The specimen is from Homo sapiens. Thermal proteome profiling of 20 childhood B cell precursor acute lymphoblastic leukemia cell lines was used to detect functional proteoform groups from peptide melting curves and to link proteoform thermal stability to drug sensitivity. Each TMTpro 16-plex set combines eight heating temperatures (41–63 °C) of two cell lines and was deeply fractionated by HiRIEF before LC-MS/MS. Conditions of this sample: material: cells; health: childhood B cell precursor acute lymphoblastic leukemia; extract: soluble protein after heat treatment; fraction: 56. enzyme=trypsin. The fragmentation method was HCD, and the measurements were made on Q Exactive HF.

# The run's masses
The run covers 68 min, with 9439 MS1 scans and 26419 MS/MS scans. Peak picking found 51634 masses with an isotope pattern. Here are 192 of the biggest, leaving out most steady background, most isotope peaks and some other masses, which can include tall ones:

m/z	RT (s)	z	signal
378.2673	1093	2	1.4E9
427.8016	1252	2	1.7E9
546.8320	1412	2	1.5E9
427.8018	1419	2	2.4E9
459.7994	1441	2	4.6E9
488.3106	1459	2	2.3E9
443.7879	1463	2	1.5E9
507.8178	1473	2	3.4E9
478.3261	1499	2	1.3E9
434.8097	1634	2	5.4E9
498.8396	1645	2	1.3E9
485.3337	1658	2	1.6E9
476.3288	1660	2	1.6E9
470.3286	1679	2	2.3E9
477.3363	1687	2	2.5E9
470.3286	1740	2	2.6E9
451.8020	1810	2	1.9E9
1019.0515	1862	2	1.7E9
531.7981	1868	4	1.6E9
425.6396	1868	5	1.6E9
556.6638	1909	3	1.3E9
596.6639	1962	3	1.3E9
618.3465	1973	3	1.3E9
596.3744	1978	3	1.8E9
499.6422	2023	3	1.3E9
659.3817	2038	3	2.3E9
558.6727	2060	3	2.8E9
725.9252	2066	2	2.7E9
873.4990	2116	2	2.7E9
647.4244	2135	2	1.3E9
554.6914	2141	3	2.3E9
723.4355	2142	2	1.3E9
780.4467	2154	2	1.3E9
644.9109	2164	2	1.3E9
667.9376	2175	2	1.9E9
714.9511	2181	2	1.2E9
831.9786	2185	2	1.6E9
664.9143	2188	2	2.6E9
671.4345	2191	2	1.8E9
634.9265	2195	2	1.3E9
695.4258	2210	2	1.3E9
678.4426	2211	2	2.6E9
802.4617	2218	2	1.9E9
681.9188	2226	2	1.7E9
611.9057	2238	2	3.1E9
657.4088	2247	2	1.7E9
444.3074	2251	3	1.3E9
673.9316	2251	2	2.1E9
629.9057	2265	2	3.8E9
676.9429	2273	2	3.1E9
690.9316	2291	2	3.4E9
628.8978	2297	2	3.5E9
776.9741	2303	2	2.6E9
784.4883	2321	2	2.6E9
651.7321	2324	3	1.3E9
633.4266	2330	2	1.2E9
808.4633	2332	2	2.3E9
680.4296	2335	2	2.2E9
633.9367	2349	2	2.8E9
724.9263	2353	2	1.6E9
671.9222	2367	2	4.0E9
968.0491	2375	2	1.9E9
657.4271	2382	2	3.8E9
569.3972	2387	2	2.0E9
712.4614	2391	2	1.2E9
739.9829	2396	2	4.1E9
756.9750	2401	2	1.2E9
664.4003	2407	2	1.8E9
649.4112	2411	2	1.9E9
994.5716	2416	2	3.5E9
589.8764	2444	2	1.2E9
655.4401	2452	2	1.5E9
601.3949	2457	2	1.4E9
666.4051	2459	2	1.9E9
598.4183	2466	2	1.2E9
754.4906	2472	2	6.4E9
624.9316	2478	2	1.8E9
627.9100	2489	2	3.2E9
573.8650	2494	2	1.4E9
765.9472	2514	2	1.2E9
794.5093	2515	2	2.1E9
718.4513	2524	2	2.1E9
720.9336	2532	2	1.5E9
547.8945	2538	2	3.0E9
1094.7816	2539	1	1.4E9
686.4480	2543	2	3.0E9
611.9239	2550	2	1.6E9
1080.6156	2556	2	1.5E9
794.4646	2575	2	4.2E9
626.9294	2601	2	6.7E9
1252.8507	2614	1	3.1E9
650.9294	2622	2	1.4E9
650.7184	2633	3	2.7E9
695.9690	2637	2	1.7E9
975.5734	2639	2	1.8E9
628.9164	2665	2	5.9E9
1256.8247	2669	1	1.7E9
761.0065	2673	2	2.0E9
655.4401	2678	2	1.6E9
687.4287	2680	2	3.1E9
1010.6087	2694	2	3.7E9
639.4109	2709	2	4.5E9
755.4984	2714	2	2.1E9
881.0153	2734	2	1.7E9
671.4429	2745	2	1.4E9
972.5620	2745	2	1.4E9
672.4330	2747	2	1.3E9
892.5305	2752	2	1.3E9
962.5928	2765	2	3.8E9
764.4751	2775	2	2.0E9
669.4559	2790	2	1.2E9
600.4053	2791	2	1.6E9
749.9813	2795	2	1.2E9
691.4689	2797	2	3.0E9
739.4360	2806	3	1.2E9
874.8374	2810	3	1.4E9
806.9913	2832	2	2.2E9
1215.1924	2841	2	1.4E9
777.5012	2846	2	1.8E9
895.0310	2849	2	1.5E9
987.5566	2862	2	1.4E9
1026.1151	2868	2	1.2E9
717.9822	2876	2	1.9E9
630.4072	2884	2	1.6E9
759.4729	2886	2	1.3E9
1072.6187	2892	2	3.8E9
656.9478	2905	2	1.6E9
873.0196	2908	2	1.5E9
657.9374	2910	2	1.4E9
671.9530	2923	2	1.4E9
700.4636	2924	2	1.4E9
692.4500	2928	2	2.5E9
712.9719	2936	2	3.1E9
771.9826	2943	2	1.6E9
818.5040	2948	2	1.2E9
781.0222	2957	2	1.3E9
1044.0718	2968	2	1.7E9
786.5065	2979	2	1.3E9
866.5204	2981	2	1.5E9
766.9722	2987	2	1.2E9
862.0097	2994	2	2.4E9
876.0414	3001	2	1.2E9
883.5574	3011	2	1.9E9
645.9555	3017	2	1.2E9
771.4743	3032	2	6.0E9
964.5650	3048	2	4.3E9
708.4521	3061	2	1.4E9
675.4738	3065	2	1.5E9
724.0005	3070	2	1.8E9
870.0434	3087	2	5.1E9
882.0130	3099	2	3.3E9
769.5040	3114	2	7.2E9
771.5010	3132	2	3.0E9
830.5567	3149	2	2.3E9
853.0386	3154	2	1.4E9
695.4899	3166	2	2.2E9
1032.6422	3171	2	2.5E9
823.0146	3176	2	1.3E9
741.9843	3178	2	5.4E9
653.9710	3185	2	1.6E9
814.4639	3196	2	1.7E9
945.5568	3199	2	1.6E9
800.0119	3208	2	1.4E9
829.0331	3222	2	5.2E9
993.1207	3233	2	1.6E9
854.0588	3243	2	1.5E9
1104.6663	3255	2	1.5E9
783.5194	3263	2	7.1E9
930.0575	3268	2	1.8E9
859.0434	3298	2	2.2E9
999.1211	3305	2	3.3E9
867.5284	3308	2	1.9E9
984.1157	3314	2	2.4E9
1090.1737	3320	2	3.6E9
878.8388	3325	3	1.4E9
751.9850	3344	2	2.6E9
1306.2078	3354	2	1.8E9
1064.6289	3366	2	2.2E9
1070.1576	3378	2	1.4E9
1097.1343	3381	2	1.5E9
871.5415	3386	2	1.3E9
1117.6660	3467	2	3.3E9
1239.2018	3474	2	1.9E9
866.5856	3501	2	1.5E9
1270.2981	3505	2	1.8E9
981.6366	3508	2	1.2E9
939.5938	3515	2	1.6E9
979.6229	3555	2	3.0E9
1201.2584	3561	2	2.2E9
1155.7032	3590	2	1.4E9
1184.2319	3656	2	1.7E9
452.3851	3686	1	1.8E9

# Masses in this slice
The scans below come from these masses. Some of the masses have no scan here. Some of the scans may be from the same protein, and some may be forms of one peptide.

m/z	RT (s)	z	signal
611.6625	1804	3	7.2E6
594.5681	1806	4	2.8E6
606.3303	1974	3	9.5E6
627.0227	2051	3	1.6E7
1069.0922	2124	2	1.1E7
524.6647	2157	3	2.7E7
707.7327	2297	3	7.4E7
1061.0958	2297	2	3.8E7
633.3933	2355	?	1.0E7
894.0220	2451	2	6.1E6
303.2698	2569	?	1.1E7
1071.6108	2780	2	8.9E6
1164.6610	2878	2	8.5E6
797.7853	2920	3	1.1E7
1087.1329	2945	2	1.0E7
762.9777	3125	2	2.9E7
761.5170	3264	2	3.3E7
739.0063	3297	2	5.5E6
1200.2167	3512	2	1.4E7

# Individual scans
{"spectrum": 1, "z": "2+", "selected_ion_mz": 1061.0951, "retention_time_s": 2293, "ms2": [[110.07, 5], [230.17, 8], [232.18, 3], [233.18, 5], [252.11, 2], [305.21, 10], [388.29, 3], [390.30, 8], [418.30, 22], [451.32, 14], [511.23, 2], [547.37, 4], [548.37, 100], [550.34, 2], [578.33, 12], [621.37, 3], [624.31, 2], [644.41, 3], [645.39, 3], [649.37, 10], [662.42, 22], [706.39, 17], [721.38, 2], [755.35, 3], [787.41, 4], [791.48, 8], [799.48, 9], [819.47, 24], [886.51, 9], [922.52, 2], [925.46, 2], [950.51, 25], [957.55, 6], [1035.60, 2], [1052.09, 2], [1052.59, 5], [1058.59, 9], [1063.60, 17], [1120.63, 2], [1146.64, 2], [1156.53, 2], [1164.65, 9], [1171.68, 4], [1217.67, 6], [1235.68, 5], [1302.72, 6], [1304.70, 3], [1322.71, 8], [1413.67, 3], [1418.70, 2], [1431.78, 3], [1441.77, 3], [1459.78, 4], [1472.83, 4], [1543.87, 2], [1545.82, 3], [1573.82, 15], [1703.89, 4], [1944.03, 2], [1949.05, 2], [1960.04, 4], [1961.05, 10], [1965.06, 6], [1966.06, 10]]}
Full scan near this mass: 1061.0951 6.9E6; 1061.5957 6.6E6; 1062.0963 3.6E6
Sequence: [TMTpro]-LC[Carbamidomethyl]AGIMITASHNPK[TMTpro]
Confidence: confident
Annotation:
imm(H) 110.07
int HN 252.11
whole tag 305.21
a1+ 390.30
b1+ 418.30
y1+ 451.32
y2+ 548.37
a2+ 550.34
b2+ 578.33
a3+ 621.37
y3-H2O+ 644.41
y3-NH3+ 645.39
b3+ 649.37
y3+ 662.42
b4+ 706.39
b11-H2O++ 721.38
b12++ 787.41
a5+ 791.48
y4+ 799.48
b5+ 819.47
y5+ 886.51
a6+ 922.52
b6+ 950.51
y6+ 957.55
a7+ 1035.60
p-H2O++ 1052.09
p-NH3++ 1052.59
y7+ 1058.59
b7+ 1063.60
b8-H2O+ 1146.64
b8+ 1164.65
y8+ 1171.68
b9-H2O+ 1217.67
b9+ 1235.68
y9+ 1302.72
b10-H2O+ 1304.70
b10+ 1322.71
a11+ 1431.78
b11-H2O+ 1441.77
b11+ 1459.78
y11+ 1472.83
y12+ 1543.87
a12+ 1545.82
b12+ 1573.82
y13+ 1703.89

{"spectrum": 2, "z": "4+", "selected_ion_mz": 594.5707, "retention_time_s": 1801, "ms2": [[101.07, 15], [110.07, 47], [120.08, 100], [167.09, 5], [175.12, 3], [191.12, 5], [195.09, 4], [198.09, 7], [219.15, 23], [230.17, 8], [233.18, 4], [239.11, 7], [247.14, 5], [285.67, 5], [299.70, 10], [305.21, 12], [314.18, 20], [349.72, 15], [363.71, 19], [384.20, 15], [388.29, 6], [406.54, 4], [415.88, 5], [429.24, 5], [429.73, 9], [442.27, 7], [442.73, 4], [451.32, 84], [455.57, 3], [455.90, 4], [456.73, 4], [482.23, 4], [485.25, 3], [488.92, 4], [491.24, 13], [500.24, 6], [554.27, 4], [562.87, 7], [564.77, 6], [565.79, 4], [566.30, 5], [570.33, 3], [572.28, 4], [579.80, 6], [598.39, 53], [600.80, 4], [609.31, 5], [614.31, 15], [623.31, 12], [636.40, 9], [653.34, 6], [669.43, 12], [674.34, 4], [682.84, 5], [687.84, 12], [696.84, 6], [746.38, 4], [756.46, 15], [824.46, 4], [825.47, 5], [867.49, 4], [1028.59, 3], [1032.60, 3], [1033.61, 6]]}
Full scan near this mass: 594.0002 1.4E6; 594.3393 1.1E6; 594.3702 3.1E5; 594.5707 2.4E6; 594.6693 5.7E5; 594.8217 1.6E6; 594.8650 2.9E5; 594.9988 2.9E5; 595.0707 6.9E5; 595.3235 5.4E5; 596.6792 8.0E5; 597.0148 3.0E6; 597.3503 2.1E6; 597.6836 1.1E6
Sequence: FVHTSVHGVGHSFVQSAFK[TMTpro]
Confidence: confident
Annotation:
imm(Q) 101.07
imm(H) 110.07
imm(F) 120.08
int HG-CO 167.09
int HG 195.09
a2+ 219.15
int HT 239.11
b2+ 247.14
y2++ 299.70
whole tag 305.21
b3+ 384.20
b12+++ 415.88
y1+ 451.32
b4+ 485.25
b5-H2O+ 554.27
b5+ 572.28
b11++ 579.80
y2+ 598.39
b12-H2O++ 614.31
b12++ 623.31
b6-H2O+ 653.34
y3+ 669.43
b13-H2O++ 687.84
b13++ 696.84
b14++ 746.38
y4+ 756.46
y5-NH3+ 867.49

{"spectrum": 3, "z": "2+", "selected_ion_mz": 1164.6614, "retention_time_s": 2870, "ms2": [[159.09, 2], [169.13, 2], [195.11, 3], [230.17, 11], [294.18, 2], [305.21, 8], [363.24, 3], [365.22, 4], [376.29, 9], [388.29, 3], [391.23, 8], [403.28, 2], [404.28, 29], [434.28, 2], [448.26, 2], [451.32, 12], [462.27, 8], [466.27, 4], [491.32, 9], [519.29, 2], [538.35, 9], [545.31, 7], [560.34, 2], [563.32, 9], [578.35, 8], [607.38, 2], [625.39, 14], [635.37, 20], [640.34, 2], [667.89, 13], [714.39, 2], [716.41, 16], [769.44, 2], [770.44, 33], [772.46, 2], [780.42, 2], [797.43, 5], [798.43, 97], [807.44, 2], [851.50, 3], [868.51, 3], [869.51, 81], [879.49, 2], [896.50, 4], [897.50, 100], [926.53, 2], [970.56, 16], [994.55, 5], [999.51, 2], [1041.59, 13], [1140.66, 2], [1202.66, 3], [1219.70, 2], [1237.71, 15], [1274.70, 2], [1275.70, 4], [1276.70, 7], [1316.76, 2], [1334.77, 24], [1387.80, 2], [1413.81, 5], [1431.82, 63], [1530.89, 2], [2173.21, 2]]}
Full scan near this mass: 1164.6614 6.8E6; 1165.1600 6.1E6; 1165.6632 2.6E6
Sequence: [TMTpro]-VSSGYVPPPVATPFSSK[TMTpro]
Confidence: confident
Annotation:
int PP 195.11
int VPP 294.18
whole tag 305.21
int PPVA 365.22
a1+ 376.29
int VPPP 391.23
b1+ 404.28
y1+ 451.32
int PPPVA 462.27
int PPVAT 466.27
b2+ 491.32
y2+ 538.35
b3-H2O+ 560.34
int PPPVAT 563.32
b3+ 578.35
y3-H2O+ 607.38
y3+ 625.39
b4+ 635.37
y10++ 667.89
y11++ 716.41
a5+ 770.44
y4+ 772.46
b5-H2O+ 780.42
b5+ 798.43
y5-H2O+ 851.50
y5+ 869.51
b6-H2O+ 879.49
b6+ 897.50
y6+ 970.56
b7+ 994.55
y7+ 1041.59
y8+ 1140.66
y9-H2O+ 1219.70
y9+ 1237.71
y10-H2O+ 1316.76
y10+ 1334.77
y11-H2O+ 1413.81
y11+ 1431.82
y12+ 1530.89

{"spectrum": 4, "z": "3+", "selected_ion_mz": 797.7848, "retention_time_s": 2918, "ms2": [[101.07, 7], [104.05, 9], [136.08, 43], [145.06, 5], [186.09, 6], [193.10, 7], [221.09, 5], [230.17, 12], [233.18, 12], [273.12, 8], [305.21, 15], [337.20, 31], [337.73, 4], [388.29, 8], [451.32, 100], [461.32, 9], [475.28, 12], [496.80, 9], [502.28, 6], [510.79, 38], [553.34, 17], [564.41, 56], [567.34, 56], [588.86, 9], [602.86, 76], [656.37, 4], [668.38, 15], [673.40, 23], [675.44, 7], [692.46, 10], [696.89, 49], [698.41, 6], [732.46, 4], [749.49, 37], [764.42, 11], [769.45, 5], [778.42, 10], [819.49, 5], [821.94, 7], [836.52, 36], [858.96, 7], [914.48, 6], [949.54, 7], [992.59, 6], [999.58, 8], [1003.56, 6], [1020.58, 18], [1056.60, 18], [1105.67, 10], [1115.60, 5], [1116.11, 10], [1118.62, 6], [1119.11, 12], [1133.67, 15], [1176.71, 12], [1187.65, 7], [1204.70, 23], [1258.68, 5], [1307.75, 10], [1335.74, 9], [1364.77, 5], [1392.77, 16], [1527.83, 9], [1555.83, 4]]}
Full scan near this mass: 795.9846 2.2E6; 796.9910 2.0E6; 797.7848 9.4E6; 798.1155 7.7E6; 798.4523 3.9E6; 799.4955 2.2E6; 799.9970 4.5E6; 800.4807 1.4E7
Sequence: [TMTpro]-RPDLYALAMGYSGQLK[TMTpro]
Confidence: confident
Annotation:
imm(Q) 101.07
imm(M) 104.05
imm(Y) 136.08
int SG 145.06
int GQ 186.09
int GY-CO 193.10
int GY 221.09
int SGQ 273.12
whole tag 305.21
b3++ 337.20
y1+ 451.32
b1+ 461.32
b5++ 475.28
b6-NH3++ 502.28
b6++ 510.79
y2+ 564.41
b7++ 567.34
b8++ 602.86
b3-NH3+ 656.37
b9++ 668.38
b3+ 673.40
y3-NH3+ 675.44
y3+ 692.46
b10++ 696.89
y4-NH3+ 732.46
y4+ 749.49
b4-NH3+ 769.45
b11++ 778.42
y5-NH3+ 819.49
b12++ 821.94
y5+ 836.52
b14++ 914.48
b5+ 949.54
a6+ 992.59
y6+ 999.58
b6-NH3+ 1003.56
b6+ 1020.58
y7+ 1056.60
a7+ 1105.67
b7+ 1133.67
a8+ 1176.71
y8+ 1187.65
b8+ 1204.70
y9+ 1258.68
a9+ 1307.75
b9+ 1335.74
a10+ 1364.77
b10+ 1392.77
a11+ 1527.83
b11+ 1555.83

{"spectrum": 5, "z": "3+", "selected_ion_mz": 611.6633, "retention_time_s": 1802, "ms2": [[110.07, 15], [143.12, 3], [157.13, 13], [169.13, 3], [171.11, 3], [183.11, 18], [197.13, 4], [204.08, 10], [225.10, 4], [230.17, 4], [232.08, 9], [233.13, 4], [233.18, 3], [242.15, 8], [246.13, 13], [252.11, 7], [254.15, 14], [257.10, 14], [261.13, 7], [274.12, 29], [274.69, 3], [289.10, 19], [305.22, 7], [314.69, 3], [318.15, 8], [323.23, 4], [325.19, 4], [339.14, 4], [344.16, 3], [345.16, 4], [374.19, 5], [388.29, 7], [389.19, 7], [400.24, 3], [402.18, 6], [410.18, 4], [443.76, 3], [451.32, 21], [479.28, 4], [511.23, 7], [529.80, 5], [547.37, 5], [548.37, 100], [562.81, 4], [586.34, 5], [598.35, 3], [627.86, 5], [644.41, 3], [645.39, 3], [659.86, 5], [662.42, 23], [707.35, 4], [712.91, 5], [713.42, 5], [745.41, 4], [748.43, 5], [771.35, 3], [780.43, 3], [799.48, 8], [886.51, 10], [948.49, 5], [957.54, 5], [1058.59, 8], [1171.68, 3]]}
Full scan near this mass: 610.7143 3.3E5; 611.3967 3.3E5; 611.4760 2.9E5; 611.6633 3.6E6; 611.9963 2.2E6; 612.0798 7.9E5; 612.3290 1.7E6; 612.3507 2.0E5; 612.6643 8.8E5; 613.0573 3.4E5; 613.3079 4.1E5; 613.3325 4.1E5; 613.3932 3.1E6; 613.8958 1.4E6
Relative to scan 1, the neutral mass is about 288.21 Da lighter. The peaks in common include scan 1's y1+, y2+, y3+, y4+, y5+, y6+, y7+ and y8+.
Sequence: LC[Carbamidomethyl]AGIM[Oxidation]ITASHNPK[TMTpro]
Confidence: confident
Annotation:
imm(H) 110.07
int GI-CO 143.12
int GI 171.11
int C[Carbamidomethyl]A-CO 204.08
int SH 225.10
int C[Carbamidomethyl]A 232.08
int IM[Oxidation]-CO 233.13
int AGI 242.15
a2+ 246.13
int HN 252.11
int IM[Oxidation] 261.13
b2+ 274.12
y2++ 274.69
int C[Carbamidomethyl]AG 289.10
whole tag 305.22
int GIM[Oxidation] 318.15
int SHN 339.14
b3+ 345.16
a4+ 374.19
int AGIM[Oxidation] 389.19
y4++ 400.24
b4+ 402.18
int ASHN 410.18
y5++ 443.76
y1+ 451.32
y6++ 479.28
y7++ 529.80
y2+ 548.37
y8++ 586.34
y9-CH4SO++ 627.86
y3-H2O+ 644.41
y3-NH3+ 645.39
y9++ 659.86
y3+ 662.42
y12-CH4SO++ 748.43
y12++ 780.43
y4+ 799.48
y5+ 886.51
y6+ 957.54
y7+ 1058.59
y8+ 1171.68

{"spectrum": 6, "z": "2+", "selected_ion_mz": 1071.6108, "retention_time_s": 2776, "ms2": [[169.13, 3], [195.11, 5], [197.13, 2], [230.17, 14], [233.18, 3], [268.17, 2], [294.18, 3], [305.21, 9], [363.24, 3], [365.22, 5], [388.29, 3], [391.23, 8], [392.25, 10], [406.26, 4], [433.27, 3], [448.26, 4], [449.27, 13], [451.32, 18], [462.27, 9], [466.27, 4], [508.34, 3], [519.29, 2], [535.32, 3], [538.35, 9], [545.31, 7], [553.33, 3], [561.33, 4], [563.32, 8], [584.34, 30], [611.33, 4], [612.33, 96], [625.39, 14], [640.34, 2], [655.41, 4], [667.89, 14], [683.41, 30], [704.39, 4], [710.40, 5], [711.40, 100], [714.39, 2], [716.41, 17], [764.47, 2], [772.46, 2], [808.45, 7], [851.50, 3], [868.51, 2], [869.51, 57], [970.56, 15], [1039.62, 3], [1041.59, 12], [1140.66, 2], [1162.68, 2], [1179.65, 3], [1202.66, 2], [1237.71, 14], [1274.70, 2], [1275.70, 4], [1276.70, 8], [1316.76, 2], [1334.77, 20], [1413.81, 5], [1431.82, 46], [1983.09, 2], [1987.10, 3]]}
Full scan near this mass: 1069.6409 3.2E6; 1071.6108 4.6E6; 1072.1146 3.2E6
Relative to scan 3, this peptide measures about 186.10 Da lighter. Shared peaks include scan 3's y6+, y7+, y8+, y9+, y10+, y10++, y11+ and y11++. Moved by the same mass: that scan's b3+ to 392.25 (b1+ here), b4+ to 449.27 (b2+ here), b5+ to 612.33 (b3+ here), b6+ to 711.40 (b4+ here), b7+ to 808.45 (b5+ here).
Sequence: [TMTpro]-SGYVPPPVATPFSSK[TMTpro]
Confidence: confident
Annotation:
int VP-CO 169.13
int PP 195.11
int VP 197.13
int PVA 268.17
int VPP 294.18
whole tag 305.21
int PPVA 365.22
int VPPP 391.23
b1+ 392.25
b2+ 449.27
y1+ 451.32
int PPPVA 462.27
int PPVAT 466.27
y2+ 538.35
int PPPVAT 563.32
a3+ 584.34
b3+ 612.33
y3+ 625.39
y10++ 667.89
a4+ 683.41
b4+ 711.40
y11++ 716.41
y4+ 772.46
b5+ 808.45
y5-H2O+ 851.50
y5+ 869.51
y6+ 970.56
y7+ 1041.59
y8+ 1140.66
y9+ 1237.71
y10-H2O+ 1316.76
y10+ 1334.77
y11-H2O+ 1413.81
y11+ 1431.82

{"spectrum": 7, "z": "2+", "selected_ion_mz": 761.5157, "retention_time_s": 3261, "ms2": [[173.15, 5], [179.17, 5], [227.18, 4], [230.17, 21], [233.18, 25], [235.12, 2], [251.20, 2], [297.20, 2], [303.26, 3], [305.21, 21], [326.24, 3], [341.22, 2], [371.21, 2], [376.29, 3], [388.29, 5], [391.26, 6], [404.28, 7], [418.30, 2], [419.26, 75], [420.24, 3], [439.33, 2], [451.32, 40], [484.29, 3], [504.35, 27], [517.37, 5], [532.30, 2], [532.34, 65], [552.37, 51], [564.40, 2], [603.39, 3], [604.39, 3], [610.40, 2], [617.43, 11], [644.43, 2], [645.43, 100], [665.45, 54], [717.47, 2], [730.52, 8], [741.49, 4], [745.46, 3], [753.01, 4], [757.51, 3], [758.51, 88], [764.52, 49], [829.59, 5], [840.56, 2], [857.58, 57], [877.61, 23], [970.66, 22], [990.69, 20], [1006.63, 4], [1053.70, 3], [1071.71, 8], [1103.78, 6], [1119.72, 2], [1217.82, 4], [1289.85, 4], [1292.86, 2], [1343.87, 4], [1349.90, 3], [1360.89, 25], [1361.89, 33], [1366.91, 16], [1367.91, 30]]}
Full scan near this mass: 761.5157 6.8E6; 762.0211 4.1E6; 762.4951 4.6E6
Sequence: [TMTpro]-NILIVLTK[TMTpro]
Confidence: confident
Annotation:
int IL 227.18
whole tag 305.21
int LIV 326.24
a1+ 391.26
b1+ 419.26
int ILIV 439.33
y1+ 451.32
a2+ 504.35
b2+ 532.34
y2+ 552.37
a3+ 617.43
b3+ 645.43
y3+ 665.45
a4+ 730.52
b4-NH3+ 741.49
p-NH3++ 753.01
b4+ 758.51
y4+ 764.52
a5+ 829.59
b5-NH3+ 840.56
b5+ 857.58
y5+ 877.61
b6+ 970.66
y6+ 990.69
b7-H2O+ 1053.70
b7+ 1071.71
y7+ 1103.78

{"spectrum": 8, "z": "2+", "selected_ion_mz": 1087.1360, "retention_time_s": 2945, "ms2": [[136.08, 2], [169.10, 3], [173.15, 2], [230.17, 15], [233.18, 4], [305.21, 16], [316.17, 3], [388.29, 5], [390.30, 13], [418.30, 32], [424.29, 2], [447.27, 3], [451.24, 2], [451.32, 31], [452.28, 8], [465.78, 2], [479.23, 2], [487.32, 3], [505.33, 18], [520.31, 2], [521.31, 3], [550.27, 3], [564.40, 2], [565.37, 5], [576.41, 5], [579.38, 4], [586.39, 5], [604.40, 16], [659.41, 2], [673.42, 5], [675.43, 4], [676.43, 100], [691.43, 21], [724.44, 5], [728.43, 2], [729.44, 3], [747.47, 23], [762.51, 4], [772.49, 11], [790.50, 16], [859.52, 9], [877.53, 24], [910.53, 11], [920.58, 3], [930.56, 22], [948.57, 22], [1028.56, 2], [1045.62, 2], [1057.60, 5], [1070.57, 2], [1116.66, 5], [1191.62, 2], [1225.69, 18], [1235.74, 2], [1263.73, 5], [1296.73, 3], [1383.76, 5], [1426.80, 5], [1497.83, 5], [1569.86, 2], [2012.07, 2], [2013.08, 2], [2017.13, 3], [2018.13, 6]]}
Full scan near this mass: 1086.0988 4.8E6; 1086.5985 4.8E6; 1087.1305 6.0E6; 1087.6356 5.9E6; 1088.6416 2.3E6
Sequence: [TMTpro]-ISVSVSAPAFYAPQK[TMTpro]
Confidence: confident
Annotation:
imm(Y) 136.08
int AP 169.10
whole tag 305.21
int PAF 316.17
a1+ 390.30
b1+ 418.30
y1+ 451.32
int PAFY 479.23
b2-H2O+ 487.32
b2+ 505.33
int PAFYA 550.27
a3+ 576.41
y2+ 579.38
b3-H2O+ 586.39
b3+ 604.40
y3-NH3+ 659.41
b4-H2O+ 673.42
y3+ 676.43
b4+ 691.43
y4+ 747.47
a5+ 762.51
b5-H2O+ 772.49
b5+ 790.50
b6-H2O+ 859.52
b6+ 877.53
y5+ 910.53
a7+ 920.58
b7-H2O+ 930.56
b7+ 948.57
b8+ 1045.62
y6+ 1057.60
b9+ 1116.66
y8+ 1225.69
a10+ 1235.74
b10+ 1263.73
y9+ 1296.73
y10+ 1383.76
b11+ 1426.80
b12+ 1497.83
y12+ 1569.86

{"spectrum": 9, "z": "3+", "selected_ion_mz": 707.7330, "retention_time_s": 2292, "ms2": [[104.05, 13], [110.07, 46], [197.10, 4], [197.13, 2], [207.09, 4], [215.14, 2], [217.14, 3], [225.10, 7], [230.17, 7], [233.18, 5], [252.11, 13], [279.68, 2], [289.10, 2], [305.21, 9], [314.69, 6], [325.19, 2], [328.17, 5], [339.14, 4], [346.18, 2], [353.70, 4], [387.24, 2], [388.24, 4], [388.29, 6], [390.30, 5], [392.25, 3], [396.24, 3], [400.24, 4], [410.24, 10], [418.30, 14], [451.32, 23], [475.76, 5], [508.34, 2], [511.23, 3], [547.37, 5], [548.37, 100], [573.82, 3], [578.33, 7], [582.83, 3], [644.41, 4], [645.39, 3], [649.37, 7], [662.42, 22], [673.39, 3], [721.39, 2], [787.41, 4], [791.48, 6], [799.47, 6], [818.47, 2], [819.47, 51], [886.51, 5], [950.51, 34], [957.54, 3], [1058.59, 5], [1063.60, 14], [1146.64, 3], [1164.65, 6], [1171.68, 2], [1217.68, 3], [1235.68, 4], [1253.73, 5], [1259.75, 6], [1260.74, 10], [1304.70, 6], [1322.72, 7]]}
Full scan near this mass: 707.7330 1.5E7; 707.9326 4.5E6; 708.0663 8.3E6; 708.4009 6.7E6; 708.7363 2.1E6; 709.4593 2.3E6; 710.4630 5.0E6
Same neutral mass as scan 1, in a different charge state and at about the same time. Shared peaks include that scan's y1+, y2+, y3+, y4+, y5+, y6+, y7+ and y8+.
Sequence: [TMTpro]-LC[Carbamidomethyl]AGIMITASHNPK[TMTpro]
Confidence: confident
Annotation:
imm(M) 104.05
imm(H) 110.07
int SH-CO 197.10
int IT-H2O 197.13
int SH-H2O 207.09
int IT 215.14
int SH 225.10
int HN 252.11
int C[Carbamidomethyl]AG 289.10
whole tag 305.21
int MIT-H2O 328.17
int SHN 339.14
int MIT 346.18
a1+ 390.30
y4++ 400.24
b1+ 418.30
y1+ 451.32
y2+ 548.37
b2+ 578.33
y3-H2O+ 644.41
y3-NH3+ 645.39
b3+ 649.37
y3+ 662.42
b11-H2O++ 721.39
b12++ 787.41
a5+ 791.48
y4+ 799.47
b5+ 819.47
y5+ 886.51
b6+ 950.51
y6+ 957.54
y7+ 1058.59
b7+ 1063.60
b8-H2O+ 1146.64
b8+ 1164.65
y8+ 1171.68
b9-H2O+ 1217.68
b9+ 1235.68
b10-H2O+ 1304.70
b10+ 1322.72

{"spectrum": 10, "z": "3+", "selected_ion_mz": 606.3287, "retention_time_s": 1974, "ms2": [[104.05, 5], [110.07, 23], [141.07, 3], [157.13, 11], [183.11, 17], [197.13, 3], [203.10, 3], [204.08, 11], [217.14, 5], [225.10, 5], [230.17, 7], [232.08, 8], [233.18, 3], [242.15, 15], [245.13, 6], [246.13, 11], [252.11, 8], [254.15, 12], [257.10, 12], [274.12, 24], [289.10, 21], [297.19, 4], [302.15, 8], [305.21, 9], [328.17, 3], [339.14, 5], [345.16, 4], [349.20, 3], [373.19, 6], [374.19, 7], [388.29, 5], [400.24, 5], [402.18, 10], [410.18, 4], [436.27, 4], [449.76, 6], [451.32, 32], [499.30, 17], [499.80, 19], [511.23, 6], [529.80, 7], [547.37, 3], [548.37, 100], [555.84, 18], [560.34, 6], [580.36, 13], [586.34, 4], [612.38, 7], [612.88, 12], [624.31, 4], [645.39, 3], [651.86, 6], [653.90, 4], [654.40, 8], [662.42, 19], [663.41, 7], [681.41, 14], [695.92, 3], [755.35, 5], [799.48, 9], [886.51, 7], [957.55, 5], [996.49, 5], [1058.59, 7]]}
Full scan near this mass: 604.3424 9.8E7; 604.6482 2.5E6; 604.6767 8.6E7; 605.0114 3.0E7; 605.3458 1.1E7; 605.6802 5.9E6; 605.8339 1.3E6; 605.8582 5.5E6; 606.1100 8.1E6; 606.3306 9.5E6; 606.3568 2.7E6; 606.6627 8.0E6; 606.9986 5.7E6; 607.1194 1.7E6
Against scan 1, this peptide measures about 304.21 Da lighter. Recurring here: scan 1's y1+, y2+, y3+, y4+, y5+, y6+ and y7+. Moved by the same mass: scan 1's b2+ to 274.12, b3+ to 345.16, b4+ to 402.18.
Sequence: LC[Carbamidomethyl]AGIMITASHNPK[TMTpro]
Confidence: confident
Annotation:
imm(M) 104.05
imm(H) 110.07
int C[Carbamidomethyl]A-CO 204.08
int IM-CO 217.14
int SH 225.10
int C[Carbamidomethyl]A 232.08
int AGI 242.15
int IM 245.13
a2+ 246.13
int HN 252.11
b2+ 274.12
int C[Carbamidomethyl]AG 289.10
int GIM 302.15
whole tag 305.21
int SHN 339.14
b3+ 345.16
int AGIM 373.19
a4+ 374.19
y4++ 400.24
b4+ 402.18
int ASHN 410.18
y1+ 451.32
y7++ 529.80
y2+ 548.37
y8++ 586.34
y3-NH3+ 645.39
y9++ 651.86
y3+ 662.42
y4+ 799.48
y5+ 886.51
y6+ 957.55
y7+ 1058.59

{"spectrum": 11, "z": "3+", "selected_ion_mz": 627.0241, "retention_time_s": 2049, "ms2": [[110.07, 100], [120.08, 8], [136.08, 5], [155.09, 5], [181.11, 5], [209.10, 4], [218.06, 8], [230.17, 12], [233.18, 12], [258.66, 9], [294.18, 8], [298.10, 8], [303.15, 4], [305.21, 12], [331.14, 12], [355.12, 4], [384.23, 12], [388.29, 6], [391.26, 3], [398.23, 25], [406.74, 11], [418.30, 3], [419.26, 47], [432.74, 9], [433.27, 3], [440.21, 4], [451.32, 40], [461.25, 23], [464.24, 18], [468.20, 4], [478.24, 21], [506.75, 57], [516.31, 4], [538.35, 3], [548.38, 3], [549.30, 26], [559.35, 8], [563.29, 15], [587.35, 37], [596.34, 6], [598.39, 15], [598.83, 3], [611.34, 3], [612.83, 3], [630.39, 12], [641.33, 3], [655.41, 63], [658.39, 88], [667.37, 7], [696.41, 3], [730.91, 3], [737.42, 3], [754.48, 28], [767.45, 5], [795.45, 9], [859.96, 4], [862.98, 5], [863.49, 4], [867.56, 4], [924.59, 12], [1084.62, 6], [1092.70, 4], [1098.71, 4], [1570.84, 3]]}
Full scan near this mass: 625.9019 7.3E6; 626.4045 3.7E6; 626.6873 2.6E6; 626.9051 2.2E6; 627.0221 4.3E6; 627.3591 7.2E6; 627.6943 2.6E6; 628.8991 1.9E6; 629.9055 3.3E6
Sequence: [TMTpro]-NPAAHC[Carbamidomethyl]GLVGFK[TMTpro]
Confidence: confident
Annotation:
imm(H) 110.07
imm(F) 120.08
int AH-CO 181.11
int AH 209.10
int C[Carbamidomethyl]G 218.06
int HC[Carbamidomethyl] 298.10
whole tag 305.21
int C[Carbamidomethyl]GL 331.14
int HC[Carbamidomethyl]G 355.12
a1+ 391.26
b5++ 398.23
b1+ 419.26
y1+ 451.32
int HC[Carbamidomethyl]GL 468.20
b6++ 478.24
b7++ 506.75
b2+ 516.31
a3+ 559.35
b8++ 563.29
b3+ 587.35
y2+ 598.39
y8++ 611.34
b9++ 612.83
a4+ 630.39
y3+ 655.41
b4+ 658.39
y11++ 730.91
y4+ 754.48
a5+ 767.45
b5+ 795.45
y5+ 867.56
y6+ 924.59
y7+ 1084.62

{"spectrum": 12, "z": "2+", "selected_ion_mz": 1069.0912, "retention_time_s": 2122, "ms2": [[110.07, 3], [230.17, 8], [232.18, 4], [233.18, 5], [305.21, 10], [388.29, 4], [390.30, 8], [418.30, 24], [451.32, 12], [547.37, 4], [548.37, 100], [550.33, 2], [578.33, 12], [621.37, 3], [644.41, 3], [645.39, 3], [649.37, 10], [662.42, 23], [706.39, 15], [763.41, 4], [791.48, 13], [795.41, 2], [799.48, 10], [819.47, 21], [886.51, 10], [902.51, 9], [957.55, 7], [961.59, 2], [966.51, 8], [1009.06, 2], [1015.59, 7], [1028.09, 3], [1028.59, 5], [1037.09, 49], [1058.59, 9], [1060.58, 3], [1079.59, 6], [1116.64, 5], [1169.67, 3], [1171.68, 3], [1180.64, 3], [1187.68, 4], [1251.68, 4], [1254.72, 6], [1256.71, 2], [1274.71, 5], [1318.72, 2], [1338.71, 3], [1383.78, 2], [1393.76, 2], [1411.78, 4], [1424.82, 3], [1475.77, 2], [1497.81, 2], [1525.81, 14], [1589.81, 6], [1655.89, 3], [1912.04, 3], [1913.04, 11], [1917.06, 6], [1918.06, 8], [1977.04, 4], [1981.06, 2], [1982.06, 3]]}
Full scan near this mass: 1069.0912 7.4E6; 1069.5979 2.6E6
Against scan 5, this peptide measures about 304.20 Da heavier. Recurring here: that scan's y1+, y2+, y3+, y4+, y5+, y6+, y7+ and y8+. Moved by the same mass: scan 5's b2+ to 578.33, b3+ to 649.37, b4+ to 706.39.
Sequence: [TMTpro]-LC[Carbamidomethyl]AGIM[Oxidation]ITASHNPK[TMTpro]
Confidence: confident
Annotation:
imm(H) 110.07
whole tag 305.21
a1+ 390.30
b1+ 418.30
y1+ 451.32
y2+ 548.37
a2+ 550.33
b2+ 578.33
a3+ 621.37
y3-H2O+ 644.41
y3-NH3+ 645.39
b3+ 649.37
y3+ 662.42
b4+ 706.39
a5+ 791.48
b12++ 795.41
y4+ 799.48
b5+ 819.47
y5+ 886.51
b6-CH4SO+ 902.51
y6+ 957.55
b6+ 966.51
b7-CH4SO+ 1015.59
p-CH4SO++ 1037.09
y7+ 1058.59
p-NH3++ 1060.58
b7+ 1079.59
b8-CH4SO+ 1116.64
y8+ 1171.68
b8+ 1180.64
b9-CH4SO+ 1187.68
b9+ 1251.68
y9-CH4SO+ 1254.72
b10-CH4SO+ 1274.71
y9+ 1318.72
b10+ 1338.71
b11-CH4SO+ 1411.78
y11-CH4SO+ 1424.82
b11+ 1475.77
b12-CH4SO+ 1525.81
b12+ 1589.81
y13-CH4SO+ 1655.89

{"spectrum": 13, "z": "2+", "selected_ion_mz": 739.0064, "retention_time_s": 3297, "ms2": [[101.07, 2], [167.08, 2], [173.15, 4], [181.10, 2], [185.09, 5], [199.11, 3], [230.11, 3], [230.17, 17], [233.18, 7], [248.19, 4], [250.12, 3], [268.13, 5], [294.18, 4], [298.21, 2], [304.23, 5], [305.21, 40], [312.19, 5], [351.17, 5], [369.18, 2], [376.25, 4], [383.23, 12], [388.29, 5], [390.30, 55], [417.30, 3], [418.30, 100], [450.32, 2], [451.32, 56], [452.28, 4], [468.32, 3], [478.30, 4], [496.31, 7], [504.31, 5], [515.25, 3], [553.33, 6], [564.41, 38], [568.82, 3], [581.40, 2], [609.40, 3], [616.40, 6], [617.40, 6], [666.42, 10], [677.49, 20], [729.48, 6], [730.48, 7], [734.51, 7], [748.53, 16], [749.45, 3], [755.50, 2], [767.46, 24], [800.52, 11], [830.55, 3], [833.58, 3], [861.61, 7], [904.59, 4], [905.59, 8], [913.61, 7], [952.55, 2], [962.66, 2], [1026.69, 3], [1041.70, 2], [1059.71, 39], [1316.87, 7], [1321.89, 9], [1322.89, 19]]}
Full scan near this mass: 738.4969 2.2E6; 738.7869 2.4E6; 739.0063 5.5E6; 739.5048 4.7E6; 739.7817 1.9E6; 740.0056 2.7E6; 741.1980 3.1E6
Sequence: [TMTpro]-IPTLALLK[TMTpro]
Confidence: confident
Annotation:
int PT-H2O 181.10
int PT 199.11
int PTL-H2O 294.18
int LAL 298.21
whole tag 305.21
int PTL 312.19
int PTLA 383.23
a1+ 390.30
b1+ 418.30
y1+ 451.32
int PTLAL 496.31
y2+ 564.41
int PTLALL 609.40
b3+ 616.40
y3+ 677.49
b4+ 729.48
y4+ 748.53
b5+ 800.52
y5+ 861.61
b6+ 913.61
y6+ 962.66
b7+ 1026.69
y7-H2O+ 1041.70
y7+ 1059.71

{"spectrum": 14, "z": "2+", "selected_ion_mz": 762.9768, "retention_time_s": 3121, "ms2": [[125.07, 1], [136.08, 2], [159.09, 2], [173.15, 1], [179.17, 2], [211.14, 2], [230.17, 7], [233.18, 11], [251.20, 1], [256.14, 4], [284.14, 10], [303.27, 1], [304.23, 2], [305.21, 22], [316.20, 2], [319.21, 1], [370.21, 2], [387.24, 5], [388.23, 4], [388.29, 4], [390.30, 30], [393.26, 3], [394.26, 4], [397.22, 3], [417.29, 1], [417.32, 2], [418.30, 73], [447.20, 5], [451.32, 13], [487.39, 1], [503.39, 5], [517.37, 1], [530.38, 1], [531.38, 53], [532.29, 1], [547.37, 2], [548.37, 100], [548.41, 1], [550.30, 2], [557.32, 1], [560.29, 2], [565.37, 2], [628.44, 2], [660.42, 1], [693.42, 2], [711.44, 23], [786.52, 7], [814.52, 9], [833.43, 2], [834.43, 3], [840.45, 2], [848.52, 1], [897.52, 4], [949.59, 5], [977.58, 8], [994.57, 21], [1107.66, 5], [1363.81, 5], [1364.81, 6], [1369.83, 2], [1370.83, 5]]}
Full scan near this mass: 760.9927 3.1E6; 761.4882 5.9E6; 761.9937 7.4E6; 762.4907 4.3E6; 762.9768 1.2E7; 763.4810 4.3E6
Sequence: [TMTpro]-ILPWYPK[TMTpro]
Confidence: confident
Annotation:
imm(Y) 136.08
imm(W) 159.09
int LP 211.14
int PW-CO 256.14
int PW 284.14
whole tag 305.21
a1+ 390.30
int LPW 397.22
b1+ 418.30
int PWY 447.20
y1+ 451.32
a2+ 503.39
b2+ 531.38
y2+ 548.37
int LPWY 560.29
b3+ 628.44
y3-H2O+ 693.42
y3+ 711.44
a4+ 786.52
b4+ 814.52
y4+ 897.52
a5+ 949.59
b5+ 977.58
y5+ 994.57
y6+ 1107.66

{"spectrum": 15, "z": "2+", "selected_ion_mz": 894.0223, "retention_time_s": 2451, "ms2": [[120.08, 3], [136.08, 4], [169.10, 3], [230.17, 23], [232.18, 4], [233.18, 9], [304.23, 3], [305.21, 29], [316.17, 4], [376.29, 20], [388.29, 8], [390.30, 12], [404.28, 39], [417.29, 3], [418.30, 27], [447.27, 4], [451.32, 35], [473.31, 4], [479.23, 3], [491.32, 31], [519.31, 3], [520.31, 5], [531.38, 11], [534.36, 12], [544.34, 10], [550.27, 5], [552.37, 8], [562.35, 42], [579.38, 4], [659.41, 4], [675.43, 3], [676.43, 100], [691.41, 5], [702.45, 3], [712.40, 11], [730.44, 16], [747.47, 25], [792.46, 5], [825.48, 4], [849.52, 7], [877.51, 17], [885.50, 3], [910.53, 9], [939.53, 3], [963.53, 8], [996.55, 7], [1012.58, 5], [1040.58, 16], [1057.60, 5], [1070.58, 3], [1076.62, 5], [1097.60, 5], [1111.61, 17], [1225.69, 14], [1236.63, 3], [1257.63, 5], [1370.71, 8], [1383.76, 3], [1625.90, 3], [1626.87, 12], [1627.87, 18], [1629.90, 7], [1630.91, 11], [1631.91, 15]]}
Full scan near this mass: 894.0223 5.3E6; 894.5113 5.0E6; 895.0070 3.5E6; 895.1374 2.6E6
Relative to scan 8, this peptide measures about 386.23 Da lighter. Recurring here: scan 8's y1+, y2+, y3+, y4+, y5+, y6+, y8+ and y10+. Moved by the same mass: that scan's b5+ to 404.28 (b1+ here), b6+ to 491.32 (b2+ here), b7+ to 562.35 (b3+ here), b8+ to 659.41 (b4+ here), b9+ to 730.44 (b5+ here).
Sequence: [TMTpro]-VSAPAFYAPQK[TMTpro]
Confidence: confident
Annotation:
imm(F) 120.08
imm(Y) 136.08
int AP 169.10
whole tag 305.21
int PAF 316.17
a1+ 376.29
b1+ 404.28
y1+ 451.32
b2-H2O+ 473.31
int PAFY 479.23
b2+ 491.32
a3+ 534.36
b3-H2O+ 544.34
int PAFYA 550.27
b3+ 562.35
y2+ 579.38
b4+ 659.41
y3+ 676.43
a5+ 702.45
b5+ 730.44
y4+ 747.47
a6+ 849.52
b6+ 877.51
p-NH3++ 885.50
y5+ 910.53
a7+ 1012.58
b7+ 1040.58
y6+ 1057.60
b8+ 1111.61
y8+ 1225.69
y10+ 1383.76

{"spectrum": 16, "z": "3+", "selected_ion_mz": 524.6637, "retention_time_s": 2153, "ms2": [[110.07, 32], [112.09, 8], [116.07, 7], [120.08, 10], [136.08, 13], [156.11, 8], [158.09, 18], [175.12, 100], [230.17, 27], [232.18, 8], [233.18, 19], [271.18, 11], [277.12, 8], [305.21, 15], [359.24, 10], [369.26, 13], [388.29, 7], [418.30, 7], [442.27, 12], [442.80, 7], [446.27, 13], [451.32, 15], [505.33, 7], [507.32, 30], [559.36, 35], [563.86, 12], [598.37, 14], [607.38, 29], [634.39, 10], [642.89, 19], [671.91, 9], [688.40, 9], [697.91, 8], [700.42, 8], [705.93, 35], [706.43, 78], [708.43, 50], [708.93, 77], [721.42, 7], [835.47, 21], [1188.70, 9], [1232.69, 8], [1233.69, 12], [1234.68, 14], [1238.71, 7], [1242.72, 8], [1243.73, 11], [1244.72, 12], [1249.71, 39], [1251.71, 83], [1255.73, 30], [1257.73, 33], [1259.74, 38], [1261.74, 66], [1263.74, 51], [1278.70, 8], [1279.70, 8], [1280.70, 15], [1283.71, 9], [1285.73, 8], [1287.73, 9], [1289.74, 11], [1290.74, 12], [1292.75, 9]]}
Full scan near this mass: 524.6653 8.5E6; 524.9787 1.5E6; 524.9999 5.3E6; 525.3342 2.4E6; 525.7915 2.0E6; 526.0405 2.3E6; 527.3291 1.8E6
Sequence: [TMTpro]-K[TMTpro]FEISAIR
Confidence: confident
Annotation:
imm(R-NH3) 112.09
imm(F) 120.08
y1-NH3+ 158.09
y1+ 175.12
y2-NH3+ 271.18
whole tag 305.21
y3+ 359.24
b1++ 369.26
b2++ 442.80
y4+ 446.27
b3++ 507.32
y5+ 559.36
b4++ 563.86
b5-H2O++ 598.37
b5++ 607.38
b6++ 642.89
y6+ 688.40
y7+ 835.47

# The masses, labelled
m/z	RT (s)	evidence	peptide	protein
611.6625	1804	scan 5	LC[Carbamidomethyl]AGIM[Oxidation]ITASHNPK[TMTpro]	PGM2
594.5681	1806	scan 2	FVHTSVHGVGHSFVQSAFK[TMTpro]	PGM2
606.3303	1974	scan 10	LC[Carbamidomethyl]AGIMITASHNPK[TMTpro]	PGM2
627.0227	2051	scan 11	[TMTpro]-NPAAHC[Carbamidomethyl]GLVGFK[TMTpro]	QRSL1
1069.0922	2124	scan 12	[TMTpro]-LC[Carbamidomethyl]AGIM[Oxidation]ITASHNPK[TMTpro]	PGM2
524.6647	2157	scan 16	[TMTpro]-K[TMTpro]FEISAIR	PGM2
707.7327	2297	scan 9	[TMTpro]-LC[Carbamidomethyl]AGIMITASHNPK[TMTpro]	PGM2
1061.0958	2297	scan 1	[TMTpro]-LC[Carbamidomethyl]AGIMITASHNPK[TMTpro]	PGM2
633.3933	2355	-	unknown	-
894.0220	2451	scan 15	[TMTpro]-VSAPAFYAPQK[TMTpro]	ZYX
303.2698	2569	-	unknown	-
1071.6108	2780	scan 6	[TMTpro]-SGYVPPPVATPFSSK[TMTpro]	ZYX
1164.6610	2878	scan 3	[TMTpro]-VSSGYVPPPVATPFSSK[TMTpro]	ZYX
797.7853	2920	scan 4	[TMTpro]-RPDLYALAMGYSGQLK[TMTpro]	THOC2
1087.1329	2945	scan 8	[TMTpro]-ISVSVSAPAFYAPQK[TMTpro]	ZYX
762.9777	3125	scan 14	[TMTpro]-ILPWYPK[TMTpro]	THOC2
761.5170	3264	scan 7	[TMTpro]-NILIVLTK[TMTpro]	THOC2
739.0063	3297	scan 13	[TMTpro]-IPTLALLK[TMTpro]	TXNDC9
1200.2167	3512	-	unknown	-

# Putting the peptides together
- Scans 1, 2, 5, 9, 10, 12 and 16: 3 peptides of Phosphopentomutase (PGM2, Q96G03). These scans cover residues 156-169, 250-268 and 512-519 of its 612 residues.
- Scans 3, 6, 8 and 15: 4 peptides of Zyxin (ZYX, Q15942). These scans cover residues 10-24 and 168-184 of its 572 residues.
- Scans 4, 7 and 14: 3 peptides of THO complex subunit 2 (THOC2, Q8NI27). These scans cover residues 1122-1136 and 1159-1174 of its 1593 residues.